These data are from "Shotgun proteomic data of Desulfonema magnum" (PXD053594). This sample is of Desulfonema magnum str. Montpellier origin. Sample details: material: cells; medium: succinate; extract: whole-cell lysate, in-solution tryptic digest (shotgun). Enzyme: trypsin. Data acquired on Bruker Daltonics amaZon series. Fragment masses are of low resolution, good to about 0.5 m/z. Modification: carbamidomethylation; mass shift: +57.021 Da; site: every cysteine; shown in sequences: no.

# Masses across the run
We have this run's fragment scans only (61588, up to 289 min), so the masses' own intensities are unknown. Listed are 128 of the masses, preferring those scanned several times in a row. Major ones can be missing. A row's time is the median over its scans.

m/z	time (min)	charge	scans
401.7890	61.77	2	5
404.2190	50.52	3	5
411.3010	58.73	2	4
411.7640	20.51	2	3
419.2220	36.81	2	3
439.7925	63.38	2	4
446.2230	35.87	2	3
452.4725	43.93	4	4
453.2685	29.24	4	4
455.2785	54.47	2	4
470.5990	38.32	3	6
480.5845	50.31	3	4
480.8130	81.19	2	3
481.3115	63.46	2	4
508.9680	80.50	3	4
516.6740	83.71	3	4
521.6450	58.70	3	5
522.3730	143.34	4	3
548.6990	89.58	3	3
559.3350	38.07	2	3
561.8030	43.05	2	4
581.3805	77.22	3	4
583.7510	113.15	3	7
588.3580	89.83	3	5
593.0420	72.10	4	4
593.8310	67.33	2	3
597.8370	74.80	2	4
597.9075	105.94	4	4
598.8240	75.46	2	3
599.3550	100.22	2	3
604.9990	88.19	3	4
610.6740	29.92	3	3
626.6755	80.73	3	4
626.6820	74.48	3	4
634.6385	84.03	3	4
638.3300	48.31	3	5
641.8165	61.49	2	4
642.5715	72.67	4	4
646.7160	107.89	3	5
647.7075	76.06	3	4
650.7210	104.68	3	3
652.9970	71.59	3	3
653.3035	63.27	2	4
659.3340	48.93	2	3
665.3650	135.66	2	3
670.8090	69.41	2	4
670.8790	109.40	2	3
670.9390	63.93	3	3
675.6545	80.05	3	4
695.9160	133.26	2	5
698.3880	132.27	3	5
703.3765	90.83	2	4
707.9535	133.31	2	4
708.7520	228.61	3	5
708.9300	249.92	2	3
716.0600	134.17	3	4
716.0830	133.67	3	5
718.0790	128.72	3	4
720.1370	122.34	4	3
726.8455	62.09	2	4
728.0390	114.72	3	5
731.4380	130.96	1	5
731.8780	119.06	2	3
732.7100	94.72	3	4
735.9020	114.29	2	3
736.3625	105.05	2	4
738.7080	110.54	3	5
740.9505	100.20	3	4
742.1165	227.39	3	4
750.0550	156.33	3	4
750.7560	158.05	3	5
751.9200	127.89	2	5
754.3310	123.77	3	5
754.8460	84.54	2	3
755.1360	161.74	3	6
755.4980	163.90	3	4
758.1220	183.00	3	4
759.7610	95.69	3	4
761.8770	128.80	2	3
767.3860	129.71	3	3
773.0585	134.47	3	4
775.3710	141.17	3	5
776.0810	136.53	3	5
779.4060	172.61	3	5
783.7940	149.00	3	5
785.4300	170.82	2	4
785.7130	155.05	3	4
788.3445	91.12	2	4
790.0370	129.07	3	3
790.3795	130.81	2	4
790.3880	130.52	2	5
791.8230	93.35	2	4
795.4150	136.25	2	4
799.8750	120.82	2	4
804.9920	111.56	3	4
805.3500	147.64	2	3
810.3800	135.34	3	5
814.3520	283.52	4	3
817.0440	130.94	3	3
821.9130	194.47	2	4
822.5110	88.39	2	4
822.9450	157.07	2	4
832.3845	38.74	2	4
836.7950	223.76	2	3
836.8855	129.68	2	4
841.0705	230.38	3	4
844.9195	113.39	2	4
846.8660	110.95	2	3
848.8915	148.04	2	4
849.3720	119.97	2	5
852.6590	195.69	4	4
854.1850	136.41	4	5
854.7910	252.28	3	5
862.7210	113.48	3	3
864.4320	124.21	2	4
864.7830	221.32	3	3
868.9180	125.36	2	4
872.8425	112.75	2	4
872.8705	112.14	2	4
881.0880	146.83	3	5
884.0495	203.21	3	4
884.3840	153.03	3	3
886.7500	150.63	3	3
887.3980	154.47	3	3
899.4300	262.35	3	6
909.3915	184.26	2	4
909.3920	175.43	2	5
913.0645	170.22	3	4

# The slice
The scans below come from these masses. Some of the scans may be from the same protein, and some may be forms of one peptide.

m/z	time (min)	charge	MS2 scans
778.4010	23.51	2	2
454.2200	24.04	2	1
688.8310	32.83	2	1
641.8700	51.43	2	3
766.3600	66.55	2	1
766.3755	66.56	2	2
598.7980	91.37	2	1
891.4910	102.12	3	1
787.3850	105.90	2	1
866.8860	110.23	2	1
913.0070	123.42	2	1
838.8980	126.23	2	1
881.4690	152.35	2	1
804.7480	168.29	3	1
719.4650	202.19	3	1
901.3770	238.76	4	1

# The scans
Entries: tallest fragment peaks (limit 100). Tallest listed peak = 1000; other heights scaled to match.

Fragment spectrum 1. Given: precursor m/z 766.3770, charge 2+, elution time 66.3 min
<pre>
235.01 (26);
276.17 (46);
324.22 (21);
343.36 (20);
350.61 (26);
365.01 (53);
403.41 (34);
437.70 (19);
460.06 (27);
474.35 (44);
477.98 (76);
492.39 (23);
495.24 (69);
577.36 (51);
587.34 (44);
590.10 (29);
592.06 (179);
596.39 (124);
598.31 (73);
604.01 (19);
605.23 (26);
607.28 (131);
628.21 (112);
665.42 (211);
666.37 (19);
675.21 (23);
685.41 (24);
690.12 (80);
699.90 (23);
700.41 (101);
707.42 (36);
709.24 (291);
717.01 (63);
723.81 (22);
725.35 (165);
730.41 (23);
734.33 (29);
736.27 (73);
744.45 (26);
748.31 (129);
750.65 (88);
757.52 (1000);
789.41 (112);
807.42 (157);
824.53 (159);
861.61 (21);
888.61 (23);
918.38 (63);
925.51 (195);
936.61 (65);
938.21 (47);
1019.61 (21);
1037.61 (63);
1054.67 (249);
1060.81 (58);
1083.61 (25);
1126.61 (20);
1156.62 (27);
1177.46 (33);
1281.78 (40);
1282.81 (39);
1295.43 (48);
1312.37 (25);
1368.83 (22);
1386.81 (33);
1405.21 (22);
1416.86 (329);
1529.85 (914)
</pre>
Assignments:
- y4, 495.24
- y5, 596.39
- y6, 725.35
- y7, 824.53
- y8, 925.51
- y9, 1054.67
- y10++, 592.06
- y11++, 665.42
- y12, 1416.86
- y12++, 709.24
- b5, 607.28
- b7, 807.42
- b8, 936.61
- y6-H2O, 707.42
- b7-H2O, 789.41
- b8-H2O, 918.38
- b9-H2O, 1019.61
- precursor-H2O++, 757.52
Top candidate: DSFKETVETNFSK
Confidence: almost certain, 99%

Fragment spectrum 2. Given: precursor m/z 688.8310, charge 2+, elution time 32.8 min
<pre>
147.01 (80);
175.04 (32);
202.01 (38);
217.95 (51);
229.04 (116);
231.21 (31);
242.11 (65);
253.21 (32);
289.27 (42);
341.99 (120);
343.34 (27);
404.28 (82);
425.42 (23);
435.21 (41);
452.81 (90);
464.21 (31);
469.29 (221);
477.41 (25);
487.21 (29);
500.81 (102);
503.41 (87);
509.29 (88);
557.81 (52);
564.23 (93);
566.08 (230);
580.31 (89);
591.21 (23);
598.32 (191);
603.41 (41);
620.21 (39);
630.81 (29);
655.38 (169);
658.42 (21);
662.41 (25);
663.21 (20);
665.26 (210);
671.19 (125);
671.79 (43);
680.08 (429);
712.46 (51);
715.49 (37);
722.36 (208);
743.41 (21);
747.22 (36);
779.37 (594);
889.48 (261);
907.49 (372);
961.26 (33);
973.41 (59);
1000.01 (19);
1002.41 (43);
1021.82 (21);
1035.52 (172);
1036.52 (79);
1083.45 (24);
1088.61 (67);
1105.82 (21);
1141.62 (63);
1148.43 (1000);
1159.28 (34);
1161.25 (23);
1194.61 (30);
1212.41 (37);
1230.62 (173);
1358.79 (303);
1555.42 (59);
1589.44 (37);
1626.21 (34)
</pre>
Assignments:
- y1, 147.01
- y3, 289.27
- y4, 404.28
- y5, 564.23
- y6, 665.26
- y7, 722.36
- y8, 779.37
- y9, 907.49
- y10, 1035.52
- y11, 1148.43
- b2, 229.04
- b3, 341.99
- b5, 598.32
- b6, 655.38
- b7, 712.46
- b9, 973.41
- b10, 1088.61
- b12, 1230.62
- y9-H2O, 889.48
- y10-H2O++, 509.29
- y11-H2O++, 566.08
- b5-H2O, 580.31
- b11-H2O, 1141.62
- b12-H2O, 1212.41
- precursor-H2O++, 680.08
- y10 iso1, 1036.52
Top candidate: VELQQGGTCDAAK
Confidence: almost certain, 99%

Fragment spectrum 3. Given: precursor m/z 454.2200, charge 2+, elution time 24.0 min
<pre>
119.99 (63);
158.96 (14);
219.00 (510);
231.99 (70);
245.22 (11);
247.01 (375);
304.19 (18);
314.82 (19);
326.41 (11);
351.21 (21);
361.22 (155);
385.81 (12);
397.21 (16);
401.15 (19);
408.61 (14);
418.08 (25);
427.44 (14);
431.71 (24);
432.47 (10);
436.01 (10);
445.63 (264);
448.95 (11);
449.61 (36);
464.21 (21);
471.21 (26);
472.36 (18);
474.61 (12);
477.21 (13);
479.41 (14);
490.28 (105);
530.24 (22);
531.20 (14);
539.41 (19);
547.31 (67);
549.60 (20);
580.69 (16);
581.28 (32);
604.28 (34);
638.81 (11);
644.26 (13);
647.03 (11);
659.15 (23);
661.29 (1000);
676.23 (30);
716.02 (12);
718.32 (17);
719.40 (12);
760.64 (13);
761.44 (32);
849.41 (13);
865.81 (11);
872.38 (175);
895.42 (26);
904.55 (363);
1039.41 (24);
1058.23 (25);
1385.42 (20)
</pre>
Assignments:
- y2, 231.99
- y3, 361.22
- y4, 490.28
- y5, 604.28
- y6, 661.29
- b2, 247.01
- b4, 418.08
- b5, 547.31
- b6, 676.23
- b5-NH3, 530.24
- b6-NH3, 659.15
- a2, 219.00
Top candidate: FVGNEEGR
Confidence: almost certain, 99%

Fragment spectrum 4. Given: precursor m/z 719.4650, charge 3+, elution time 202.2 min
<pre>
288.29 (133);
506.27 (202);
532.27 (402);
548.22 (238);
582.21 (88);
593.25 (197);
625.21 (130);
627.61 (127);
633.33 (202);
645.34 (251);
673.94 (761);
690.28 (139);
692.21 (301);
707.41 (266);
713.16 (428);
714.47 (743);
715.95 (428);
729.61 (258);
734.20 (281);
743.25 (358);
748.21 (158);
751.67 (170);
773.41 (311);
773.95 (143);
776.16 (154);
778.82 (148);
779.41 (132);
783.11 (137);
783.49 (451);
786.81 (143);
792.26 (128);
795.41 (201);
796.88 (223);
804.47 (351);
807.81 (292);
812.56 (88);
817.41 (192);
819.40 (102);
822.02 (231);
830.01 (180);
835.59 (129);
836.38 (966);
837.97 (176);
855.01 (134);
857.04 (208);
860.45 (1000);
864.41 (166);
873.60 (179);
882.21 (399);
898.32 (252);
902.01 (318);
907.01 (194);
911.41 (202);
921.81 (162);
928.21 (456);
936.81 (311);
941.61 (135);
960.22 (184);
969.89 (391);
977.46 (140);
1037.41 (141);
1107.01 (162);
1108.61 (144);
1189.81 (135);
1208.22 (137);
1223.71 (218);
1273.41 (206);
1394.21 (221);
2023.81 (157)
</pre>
Assignments: none made
Top candidate: none found

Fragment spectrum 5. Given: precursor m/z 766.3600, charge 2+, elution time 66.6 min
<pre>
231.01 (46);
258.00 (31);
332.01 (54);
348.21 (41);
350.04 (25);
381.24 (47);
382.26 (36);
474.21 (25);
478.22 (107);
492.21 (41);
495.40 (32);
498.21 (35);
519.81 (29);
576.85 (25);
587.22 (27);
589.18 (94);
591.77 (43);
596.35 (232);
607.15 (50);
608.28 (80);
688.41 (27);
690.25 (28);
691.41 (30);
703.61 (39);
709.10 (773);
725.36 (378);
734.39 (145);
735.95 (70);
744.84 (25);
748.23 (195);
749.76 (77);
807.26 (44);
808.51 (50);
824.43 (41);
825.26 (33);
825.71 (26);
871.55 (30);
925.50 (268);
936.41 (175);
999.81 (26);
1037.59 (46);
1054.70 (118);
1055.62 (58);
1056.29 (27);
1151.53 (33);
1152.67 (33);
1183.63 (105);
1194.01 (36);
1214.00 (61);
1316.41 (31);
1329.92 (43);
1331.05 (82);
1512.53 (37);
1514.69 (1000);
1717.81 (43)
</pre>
The same precursor as scan 1 and at about the same time. The peaks in common include scan 1's y4, y5, y6, y7, y8, y9, y10++ and y12++.
Assignments:
- y3, 381.24
- y4, 495.40
- y5, 596.35
- y6, 725.36
- y7, 824.43
- y8, 925.50
- y9, 1054.70
- y10++, 591.77
- y12++, 709.10
- b3, 350.04
- b4, 478.22
- b5, 607.15
- b8, 936.41
- b10, 1151.53
- b3-H2O, 332.01
- b5-H2O, 589.18
- b6-H2O, 690.25
- b6-NH3, 691.41
- y9 iso1, 1055.62
Top candidate: DSFKETVETNFSK
Confidence: almost certain, 99%

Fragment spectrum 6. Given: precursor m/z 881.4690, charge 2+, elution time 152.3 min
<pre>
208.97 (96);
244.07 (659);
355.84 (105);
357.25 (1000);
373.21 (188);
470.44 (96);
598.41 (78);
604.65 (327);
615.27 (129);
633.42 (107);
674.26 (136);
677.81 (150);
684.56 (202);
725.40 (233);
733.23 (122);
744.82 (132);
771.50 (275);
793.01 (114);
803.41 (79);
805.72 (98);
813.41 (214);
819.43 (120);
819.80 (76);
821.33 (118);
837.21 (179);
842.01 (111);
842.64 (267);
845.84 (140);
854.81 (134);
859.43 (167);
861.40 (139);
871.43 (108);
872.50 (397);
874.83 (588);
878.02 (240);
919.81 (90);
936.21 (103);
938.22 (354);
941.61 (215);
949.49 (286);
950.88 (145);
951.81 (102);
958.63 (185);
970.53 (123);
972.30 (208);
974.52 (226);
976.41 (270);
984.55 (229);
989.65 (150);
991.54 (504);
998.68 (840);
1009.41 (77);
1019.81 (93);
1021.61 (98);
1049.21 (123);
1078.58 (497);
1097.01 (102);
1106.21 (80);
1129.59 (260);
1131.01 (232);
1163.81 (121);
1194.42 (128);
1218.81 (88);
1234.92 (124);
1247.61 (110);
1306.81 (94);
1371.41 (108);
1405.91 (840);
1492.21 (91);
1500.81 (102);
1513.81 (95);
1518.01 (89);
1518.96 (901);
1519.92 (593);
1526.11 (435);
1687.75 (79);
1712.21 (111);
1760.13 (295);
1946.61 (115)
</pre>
Assignments:
- y2, 244.07
- y3, 357.25
- y4, 470.44
- y6, 684.56
- y7, 771.50
- y9, 941.61
- y10, 998.68
- y11, 1129.59
- b5, 633.42
- b7, 821.33
- b9, 991.54
- b10, 1078.58
- b13, 1405.91
- b14, 1518.96
- b3-H2O, 373.21
- b5-H2O, 615.27
- b7-H2O, 803.41
- b8-NH3, 861.40
- b9-NH3, 974.52
- b14-H2O, 1500.81
- precursor-H2O++, 872.50
- b14 iso1, 1519.92
Top candidate: IYNELMGGISDVILPK
Confidence: almost certain, 99%

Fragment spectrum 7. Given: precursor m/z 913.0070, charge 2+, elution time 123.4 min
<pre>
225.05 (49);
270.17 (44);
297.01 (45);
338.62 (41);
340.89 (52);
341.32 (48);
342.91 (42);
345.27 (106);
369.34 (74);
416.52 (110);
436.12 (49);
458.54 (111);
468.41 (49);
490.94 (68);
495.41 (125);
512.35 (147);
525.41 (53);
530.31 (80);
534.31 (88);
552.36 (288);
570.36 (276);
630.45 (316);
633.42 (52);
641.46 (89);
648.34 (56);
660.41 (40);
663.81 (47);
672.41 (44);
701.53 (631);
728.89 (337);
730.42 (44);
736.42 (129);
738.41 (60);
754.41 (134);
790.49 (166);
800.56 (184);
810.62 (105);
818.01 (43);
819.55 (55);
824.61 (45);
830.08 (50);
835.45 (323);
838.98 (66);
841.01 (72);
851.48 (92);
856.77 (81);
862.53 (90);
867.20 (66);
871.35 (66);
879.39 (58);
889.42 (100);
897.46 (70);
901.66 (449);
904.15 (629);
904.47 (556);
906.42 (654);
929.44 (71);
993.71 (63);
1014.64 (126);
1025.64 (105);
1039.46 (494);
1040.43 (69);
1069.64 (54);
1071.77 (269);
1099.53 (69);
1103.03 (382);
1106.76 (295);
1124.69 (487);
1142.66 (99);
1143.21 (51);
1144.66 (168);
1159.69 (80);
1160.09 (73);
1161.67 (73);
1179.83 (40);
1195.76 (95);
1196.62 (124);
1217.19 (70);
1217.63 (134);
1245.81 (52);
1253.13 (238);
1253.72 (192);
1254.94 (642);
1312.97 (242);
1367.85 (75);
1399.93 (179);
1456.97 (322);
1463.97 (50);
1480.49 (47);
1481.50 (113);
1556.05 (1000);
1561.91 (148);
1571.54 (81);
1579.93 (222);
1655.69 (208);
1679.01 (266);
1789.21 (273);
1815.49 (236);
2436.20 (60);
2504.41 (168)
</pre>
Assignments:
- y3, 345.27
- y4, 458.54
- y6, 630.45
- y7, 701.53
- y8, 800.56
- y9, 901.66
- y10, 1014.64
- y11, 1071.77
- y14, 1312.97
- y15, 1399.93
- y16, 1456.97
- y16++, 728.89
- y17, 1556.05
- b3, 270.17
- b4, 369.34
- b7, 570.36
- b9, 754.41
- b12, 1025.64
- b13, 1124.69
- b14, 1195.76
- b16, 1367.85
- b18, 1579.93
- b19, 1679.01
- b6-H2O, 495.41
- b7-H2O, 552.36
- b9-H2O, 736.42
- b13-H2O, 1106.76
- b18-H2O, 1561.91
- a4, 341.32
- precursor-H2O++, 904.15
Top candidate: VAVVGSGPSGLTVAGDLVVK
Confidence: almost certain, 99%

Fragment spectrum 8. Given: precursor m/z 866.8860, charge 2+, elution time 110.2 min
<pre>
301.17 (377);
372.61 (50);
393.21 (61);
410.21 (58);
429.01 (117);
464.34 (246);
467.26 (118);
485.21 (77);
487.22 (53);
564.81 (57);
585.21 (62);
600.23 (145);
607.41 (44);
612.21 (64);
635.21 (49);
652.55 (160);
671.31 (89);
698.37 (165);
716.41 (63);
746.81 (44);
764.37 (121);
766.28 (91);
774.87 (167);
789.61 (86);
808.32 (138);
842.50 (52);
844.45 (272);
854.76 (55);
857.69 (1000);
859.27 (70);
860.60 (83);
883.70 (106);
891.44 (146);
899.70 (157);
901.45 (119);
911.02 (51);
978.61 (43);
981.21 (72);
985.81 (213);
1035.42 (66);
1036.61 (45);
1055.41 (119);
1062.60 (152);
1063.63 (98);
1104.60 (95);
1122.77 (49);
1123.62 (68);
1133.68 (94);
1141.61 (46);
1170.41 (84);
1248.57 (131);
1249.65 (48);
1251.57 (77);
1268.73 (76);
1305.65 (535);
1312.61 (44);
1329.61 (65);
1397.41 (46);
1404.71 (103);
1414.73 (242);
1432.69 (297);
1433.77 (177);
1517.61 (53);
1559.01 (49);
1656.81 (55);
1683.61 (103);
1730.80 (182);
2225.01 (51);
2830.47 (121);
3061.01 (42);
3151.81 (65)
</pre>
Assignments:
- y3, 301.17
- y4, 464.34
- y6, 698.37
- y9, 1062.60
- y10, 1133.68
- y11, 1248.57
- y12, 1305.65
- y13, 1404.71
- y15++, 774.87
- b6, 485.21
- b7, 600.23
- b8, 671.31
- b11, 1035.42
- b14, 1432.69
- b5-H2O, 410.21
- b6-H2O, 467.26
- b12-H2O, 1104.60
- b13-H2O, 1251.57
- b14-H2O, 1414.73
- precursor-H2O++, 857.69
- b11 iso1, 1036.61
- y9 iso1, 1063.63
- y11 iso1, 1249.65
- b14 iso1, 1433.77
Top candidate: LAGSVGDAGCFSFYPGK
Confidence: almost certain, 99%

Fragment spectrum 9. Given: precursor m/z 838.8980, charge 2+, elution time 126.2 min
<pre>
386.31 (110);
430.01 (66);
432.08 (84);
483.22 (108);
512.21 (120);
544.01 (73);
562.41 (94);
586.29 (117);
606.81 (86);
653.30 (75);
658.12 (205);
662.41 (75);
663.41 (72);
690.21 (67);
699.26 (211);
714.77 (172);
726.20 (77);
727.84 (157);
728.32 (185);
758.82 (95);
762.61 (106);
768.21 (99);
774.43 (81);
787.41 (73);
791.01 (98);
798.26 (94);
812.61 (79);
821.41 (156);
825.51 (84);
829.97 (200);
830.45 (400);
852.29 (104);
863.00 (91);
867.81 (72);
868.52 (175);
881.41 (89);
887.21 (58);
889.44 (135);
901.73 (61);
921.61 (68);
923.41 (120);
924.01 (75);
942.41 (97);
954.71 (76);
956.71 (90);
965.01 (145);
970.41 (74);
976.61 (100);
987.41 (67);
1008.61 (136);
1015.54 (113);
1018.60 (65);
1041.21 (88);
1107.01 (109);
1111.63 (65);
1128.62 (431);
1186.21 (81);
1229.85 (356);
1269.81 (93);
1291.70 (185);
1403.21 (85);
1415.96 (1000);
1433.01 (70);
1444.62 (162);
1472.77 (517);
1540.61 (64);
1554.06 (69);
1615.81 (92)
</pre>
Assignments:
- y5, 662.41
- y6, 825.51
- y10, 1291.70
- b4, 386.31
- b6, 586.29
- b9, 1015.54
- b10, 1128.62
- b11, 1229.85
- b12, 1415.96
- b13, 1472.77
- b10-NH3, 1111.63
- precursor-H2O++, 829.97
Top candidate: KAADSIHEYLTWGW
Confidence: almost certain, 99%

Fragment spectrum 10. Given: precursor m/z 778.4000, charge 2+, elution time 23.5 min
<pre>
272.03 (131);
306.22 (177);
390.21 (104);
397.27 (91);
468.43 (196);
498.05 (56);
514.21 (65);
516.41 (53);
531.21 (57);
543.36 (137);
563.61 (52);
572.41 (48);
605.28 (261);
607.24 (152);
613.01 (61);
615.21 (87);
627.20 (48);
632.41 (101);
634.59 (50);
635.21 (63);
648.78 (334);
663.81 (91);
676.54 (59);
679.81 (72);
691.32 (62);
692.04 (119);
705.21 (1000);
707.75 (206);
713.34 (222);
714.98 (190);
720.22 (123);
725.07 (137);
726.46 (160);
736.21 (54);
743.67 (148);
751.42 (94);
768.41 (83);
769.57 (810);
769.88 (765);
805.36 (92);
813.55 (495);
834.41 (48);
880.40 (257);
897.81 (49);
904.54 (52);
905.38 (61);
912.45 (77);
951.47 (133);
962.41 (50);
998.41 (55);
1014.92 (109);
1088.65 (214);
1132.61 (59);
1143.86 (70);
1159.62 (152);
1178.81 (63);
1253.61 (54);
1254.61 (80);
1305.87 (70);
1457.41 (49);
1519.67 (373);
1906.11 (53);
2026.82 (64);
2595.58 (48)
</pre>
Assignments:
- y3, 397.27
- y4, 468.43
- y5, 605.28
- y6, 676.54
- y7, 813.55
- y11++, 607.24
- y13++, 707.75
- b6, 543.36
- b9, 880.40
- b10, 951.47
- b11, 1088.65
- b12, 1159.62
- b13++, 648.78
- b14++, 705.21
- b8-NH3, 726.46
- precursor-H2O++, 769.57
Top candidate: AAAEAETVHAHAHLK
Confidence: almost certain, 99%

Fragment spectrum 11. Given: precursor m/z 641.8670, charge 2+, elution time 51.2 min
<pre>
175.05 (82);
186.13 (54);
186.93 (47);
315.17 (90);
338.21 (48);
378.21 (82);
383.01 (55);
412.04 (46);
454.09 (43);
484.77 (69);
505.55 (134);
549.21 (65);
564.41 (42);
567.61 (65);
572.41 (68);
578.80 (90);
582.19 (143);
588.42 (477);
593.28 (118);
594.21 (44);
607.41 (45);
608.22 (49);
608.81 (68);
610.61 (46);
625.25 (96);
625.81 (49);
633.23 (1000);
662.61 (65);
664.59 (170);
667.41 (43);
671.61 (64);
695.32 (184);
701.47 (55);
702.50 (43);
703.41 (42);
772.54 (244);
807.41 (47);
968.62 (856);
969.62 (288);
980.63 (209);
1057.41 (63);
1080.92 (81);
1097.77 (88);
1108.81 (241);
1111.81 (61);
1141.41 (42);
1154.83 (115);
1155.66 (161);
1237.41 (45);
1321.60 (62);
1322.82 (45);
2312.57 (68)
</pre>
Assignments:
- y1, 175.05
- y5, 588.42
- y6, 701.47
- y7, 772.54
- y9, 968.62
- y9++, 484.77
- y10, 1097.77
- y11, 1154.83
- b2, 186.13
- b3, 315.17
- b6, 582.19
- b7, 695.32
- b11, 1108.81
- b6-H2O, 564.41
- a7, 667.41
- y7-H2O++ or y7-NH3++, 378.21
- precursor-H2O++, 633.23
- y9 iso1, 969.62
Top candidate: KGEPVAIGNLER
Confidence: almost certain, 99%

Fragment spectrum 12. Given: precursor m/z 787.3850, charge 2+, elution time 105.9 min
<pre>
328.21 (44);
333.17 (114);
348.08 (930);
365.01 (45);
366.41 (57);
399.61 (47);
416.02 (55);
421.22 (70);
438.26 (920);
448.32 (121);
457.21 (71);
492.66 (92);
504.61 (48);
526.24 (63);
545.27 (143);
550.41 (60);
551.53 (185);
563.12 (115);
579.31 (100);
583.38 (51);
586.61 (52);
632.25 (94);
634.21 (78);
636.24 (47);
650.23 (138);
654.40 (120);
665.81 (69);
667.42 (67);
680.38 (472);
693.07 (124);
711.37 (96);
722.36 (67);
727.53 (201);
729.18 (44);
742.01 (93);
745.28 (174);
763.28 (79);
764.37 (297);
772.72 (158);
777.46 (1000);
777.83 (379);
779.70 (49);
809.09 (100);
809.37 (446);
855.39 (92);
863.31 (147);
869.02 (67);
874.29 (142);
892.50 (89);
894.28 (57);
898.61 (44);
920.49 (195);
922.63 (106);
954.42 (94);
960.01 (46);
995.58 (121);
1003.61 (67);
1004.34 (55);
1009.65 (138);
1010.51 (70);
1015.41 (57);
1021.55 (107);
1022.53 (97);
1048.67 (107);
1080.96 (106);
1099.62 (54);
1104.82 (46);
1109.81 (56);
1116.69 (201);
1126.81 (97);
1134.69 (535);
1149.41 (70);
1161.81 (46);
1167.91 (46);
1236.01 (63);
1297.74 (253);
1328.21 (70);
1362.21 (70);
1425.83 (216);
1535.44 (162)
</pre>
Assignments:
- y3, 333.17
- y4, 448.32
- y5, 579.31
- y6, 650.23
- y8, 863.31
- y9, 920.49
- y11, 1048.67
- y14++, 680.38
- b5, 526.24
- b6, 583.38
- b7, 654.40
- b8, 711.37
- b11, 995.58
- b12, 1126.81
- y6-H2O, 632.25
Top candidate: DVVVLGAGNVAMDSAR
Confidence: almost certain, 98%

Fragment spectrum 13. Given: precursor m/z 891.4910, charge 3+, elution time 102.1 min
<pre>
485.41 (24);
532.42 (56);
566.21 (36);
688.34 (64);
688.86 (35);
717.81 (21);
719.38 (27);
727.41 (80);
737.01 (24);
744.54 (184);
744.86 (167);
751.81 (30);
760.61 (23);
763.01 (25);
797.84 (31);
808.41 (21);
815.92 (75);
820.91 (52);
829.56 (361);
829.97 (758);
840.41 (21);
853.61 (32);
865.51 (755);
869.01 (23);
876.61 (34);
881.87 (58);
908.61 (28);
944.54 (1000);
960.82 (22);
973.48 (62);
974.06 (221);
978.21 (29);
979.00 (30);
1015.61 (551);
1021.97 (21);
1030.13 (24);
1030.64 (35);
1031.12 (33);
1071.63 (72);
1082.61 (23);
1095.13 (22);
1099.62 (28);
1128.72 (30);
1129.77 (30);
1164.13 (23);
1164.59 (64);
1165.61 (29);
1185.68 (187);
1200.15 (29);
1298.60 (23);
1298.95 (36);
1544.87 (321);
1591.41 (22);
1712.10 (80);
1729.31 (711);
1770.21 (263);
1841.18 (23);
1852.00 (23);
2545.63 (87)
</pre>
Assignments:
- y6, 532.42
- y10, 944.54
- y11, 1015.61
- y12, 1128.72
- y13, 1185.68
- y14, 1298.95
- y21++, 973.48
- y22++, 1030.13
- y26+++, 815.92
- b5, 485.41
- b14++, 688.34
- b15++, 744.54
- b16, 1544.87
- b17++, 829.56
- b18, 1729.31
- b20++, 978.21
- b23++, 1099.62
- b24++, 1164.59
- b18-NH3, 1712.10
Top candidate: KVASVEIPVHAAGDLGIAPESVGEAGAK
Confidence: almost certain, 99%

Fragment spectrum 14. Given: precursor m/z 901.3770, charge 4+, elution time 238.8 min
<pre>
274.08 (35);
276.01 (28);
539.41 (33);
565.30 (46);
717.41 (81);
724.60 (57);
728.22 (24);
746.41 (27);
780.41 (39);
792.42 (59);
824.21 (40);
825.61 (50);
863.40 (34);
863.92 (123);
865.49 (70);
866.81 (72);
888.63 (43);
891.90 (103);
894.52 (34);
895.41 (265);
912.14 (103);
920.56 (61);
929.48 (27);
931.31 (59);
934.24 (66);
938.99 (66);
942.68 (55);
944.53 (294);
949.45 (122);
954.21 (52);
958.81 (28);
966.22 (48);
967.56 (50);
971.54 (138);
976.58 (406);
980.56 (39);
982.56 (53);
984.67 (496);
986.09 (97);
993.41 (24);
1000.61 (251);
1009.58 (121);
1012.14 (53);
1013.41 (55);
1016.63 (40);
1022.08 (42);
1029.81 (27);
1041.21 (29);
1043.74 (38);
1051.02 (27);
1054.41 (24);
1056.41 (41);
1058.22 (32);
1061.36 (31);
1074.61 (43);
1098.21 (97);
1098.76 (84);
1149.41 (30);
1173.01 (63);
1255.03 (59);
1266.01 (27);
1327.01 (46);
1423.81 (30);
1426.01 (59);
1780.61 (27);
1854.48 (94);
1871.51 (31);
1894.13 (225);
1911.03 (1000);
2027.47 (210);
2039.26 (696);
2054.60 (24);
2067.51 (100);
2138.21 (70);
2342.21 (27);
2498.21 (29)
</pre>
Assignments: none made
Top candidate: unassigned

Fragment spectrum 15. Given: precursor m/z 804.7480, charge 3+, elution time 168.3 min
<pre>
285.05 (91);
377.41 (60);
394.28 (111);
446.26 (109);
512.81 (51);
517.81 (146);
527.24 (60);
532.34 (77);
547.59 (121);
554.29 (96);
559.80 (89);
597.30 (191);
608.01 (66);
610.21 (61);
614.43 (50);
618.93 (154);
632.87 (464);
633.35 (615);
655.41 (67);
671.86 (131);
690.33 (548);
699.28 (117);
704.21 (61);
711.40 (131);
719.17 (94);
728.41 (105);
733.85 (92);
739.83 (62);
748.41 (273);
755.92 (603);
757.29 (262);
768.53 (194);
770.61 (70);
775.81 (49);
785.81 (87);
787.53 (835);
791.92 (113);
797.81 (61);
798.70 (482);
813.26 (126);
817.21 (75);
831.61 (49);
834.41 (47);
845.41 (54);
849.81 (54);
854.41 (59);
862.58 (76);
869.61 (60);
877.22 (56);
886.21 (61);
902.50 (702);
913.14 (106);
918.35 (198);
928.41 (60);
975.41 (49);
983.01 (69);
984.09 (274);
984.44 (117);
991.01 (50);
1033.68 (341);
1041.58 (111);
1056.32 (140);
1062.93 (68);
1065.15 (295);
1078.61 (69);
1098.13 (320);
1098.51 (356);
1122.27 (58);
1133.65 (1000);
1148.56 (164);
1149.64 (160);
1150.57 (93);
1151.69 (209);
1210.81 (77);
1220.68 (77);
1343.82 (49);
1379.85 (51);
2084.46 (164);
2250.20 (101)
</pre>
Assignments:
- y4, 446.26
- y6, 690.33
- y7, 787.53
- y7++, 394.28
- y8, 902.50
- y9, 1033.68
- y10, 1148.56
- y11++, 610.21
- y13++, 739.83
- y14++, 768.53
- y19++, 1065.15
- y20+++, 748.41
- b11++, 597.30
- b12++, 632.87
- b13, 1379.85
- b14++, 755.92
- b15++, 813.26
- b17++, 918.35
- b18++, 984.09
- b19++, 1041.58
- b20++, 1098.51
- b21++, 1133.65
- y19-H2O++, 1056.32
- precursor-H2O+++, 798.70
Top candidate: AVIPVHLFGQMADMDPIMDIAK
Confidence: almost certain, 99%

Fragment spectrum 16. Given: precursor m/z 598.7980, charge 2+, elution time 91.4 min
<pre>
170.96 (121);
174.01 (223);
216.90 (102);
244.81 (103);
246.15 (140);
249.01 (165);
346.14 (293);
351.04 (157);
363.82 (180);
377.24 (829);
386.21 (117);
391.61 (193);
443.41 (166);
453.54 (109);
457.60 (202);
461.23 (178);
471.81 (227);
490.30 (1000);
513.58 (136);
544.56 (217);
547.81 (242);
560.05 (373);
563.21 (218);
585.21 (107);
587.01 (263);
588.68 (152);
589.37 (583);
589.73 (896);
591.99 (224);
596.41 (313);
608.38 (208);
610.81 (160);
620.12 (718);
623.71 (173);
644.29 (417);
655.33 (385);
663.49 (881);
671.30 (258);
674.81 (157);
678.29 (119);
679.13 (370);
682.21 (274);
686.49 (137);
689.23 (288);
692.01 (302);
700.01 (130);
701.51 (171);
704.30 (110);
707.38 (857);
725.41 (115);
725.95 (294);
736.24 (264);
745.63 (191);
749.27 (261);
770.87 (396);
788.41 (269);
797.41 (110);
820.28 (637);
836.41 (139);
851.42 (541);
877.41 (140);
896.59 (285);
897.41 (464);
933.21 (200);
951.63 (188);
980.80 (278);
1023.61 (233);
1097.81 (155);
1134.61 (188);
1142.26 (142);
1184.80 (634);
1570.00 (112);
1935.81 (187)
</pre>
Assignments:
- y2, 246.15
- y3, 377.24
- y4, 490.30
- y5, 589.37
- y7, 851.42
- b3, 346.14
- b4, 461.23
- b5, 608.38
- b6, 707.38
- b7, 820.28
- b6-H2O, 689.23
- precursor-H2O++, 589.73
Top candidate: TDEDFVIMAR
Confidence: almost certain, 99%

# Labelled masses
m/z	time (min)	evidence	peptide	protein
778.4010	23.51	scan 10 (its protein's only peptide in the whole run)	AAAEAETVHAHAHLK	Rubrerythrin domain-containing protein (A0A975GKX8) (rests on one peptide)
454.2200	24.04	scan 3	FVGNEEGR	Glutamate synthase (NADPH), homotetrameric (A0A975BU42)
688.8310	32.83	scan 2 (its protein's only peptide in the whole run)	VELQQGGTCDAAK	Iron-sulfur cluster carrier protein (A0A975BPR7) (rests on one peptide)
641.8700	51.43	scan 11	KGEPVAIGNLER	Glutamate synthase (NADPH), homotetrameric (A0A975BU42)
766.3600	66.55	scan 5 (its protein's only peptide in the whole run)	DSFKETVETNFSK	Uncharacterized protein (A0A975BNC4) (rests on one peptide)
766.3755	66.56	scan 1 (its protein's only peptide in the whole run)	DSFKETVETNFSK	Uncharacterized protein (A0A975BNC4) (rests on one peptide)
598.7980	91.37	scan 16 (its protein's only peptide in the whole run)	TDEDFVIMAR	2-methylisocitrate lyase (A0A975BSH6) (rests on one peptide)
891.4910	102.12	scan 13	KVASVEIPVHAAGDLGIAPESVGEAGAK	Electron transfer flavoprotein subunit beta (A0A975BGM3)
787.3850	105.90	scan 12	DVVVLGAGNVAMDSAR	Glutamate synthase (NADPH), homotetrameric (A0A975BU42)
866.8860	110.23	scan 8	LAGSVGDAGCFSFYPGK	DegT/DnrJ/EryC1/StrS aminotransferase domain-containing protein (A0A975BQX5)
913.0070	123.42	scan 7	VAVVGSGPSGLTVAGDLVVK	Glutamate synthase (NADPH), homotetrameric (A0A975BU42)
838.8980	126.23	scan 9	KAADSIHEYLTWGW	Glutamate synthase (NADPH), homotetrameric (A0A975BU42)
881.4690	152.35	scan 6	IYNELMGGISDVILPK	DegT/DnrJ/EryC1/StrS aminotransferase domain-containing protein (A0A975BQX5)
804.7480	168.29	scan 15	AVIPVHLFGQMADMDPIMDIAK	DegT/DnrJ/EryC1/StrS aminotransferase domain-containing protein (A0A975BQX5)
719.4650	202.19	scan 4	unlabelled	-
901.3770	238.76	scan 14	unlabelled	-

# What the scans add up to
- Scans 3, 7, 9, 11 and 12: 5 peptides of Glutamate synthase (NADPH), homotetrameric (dnm_073720, A0A975BU42). These scans cover residues 113-124, 149-168, 288-303, 350-357 and 457-470 of its 470 residues.
- Scans 6, 8 and 15: 3 peptides of DegT/DnrJ/EryC1/StrS aminotransferase domain-containing protein (dnm_060660, A0A975BQX5). These scans cover residues 127-148, 170-186 and 259-274 of its 366 residues.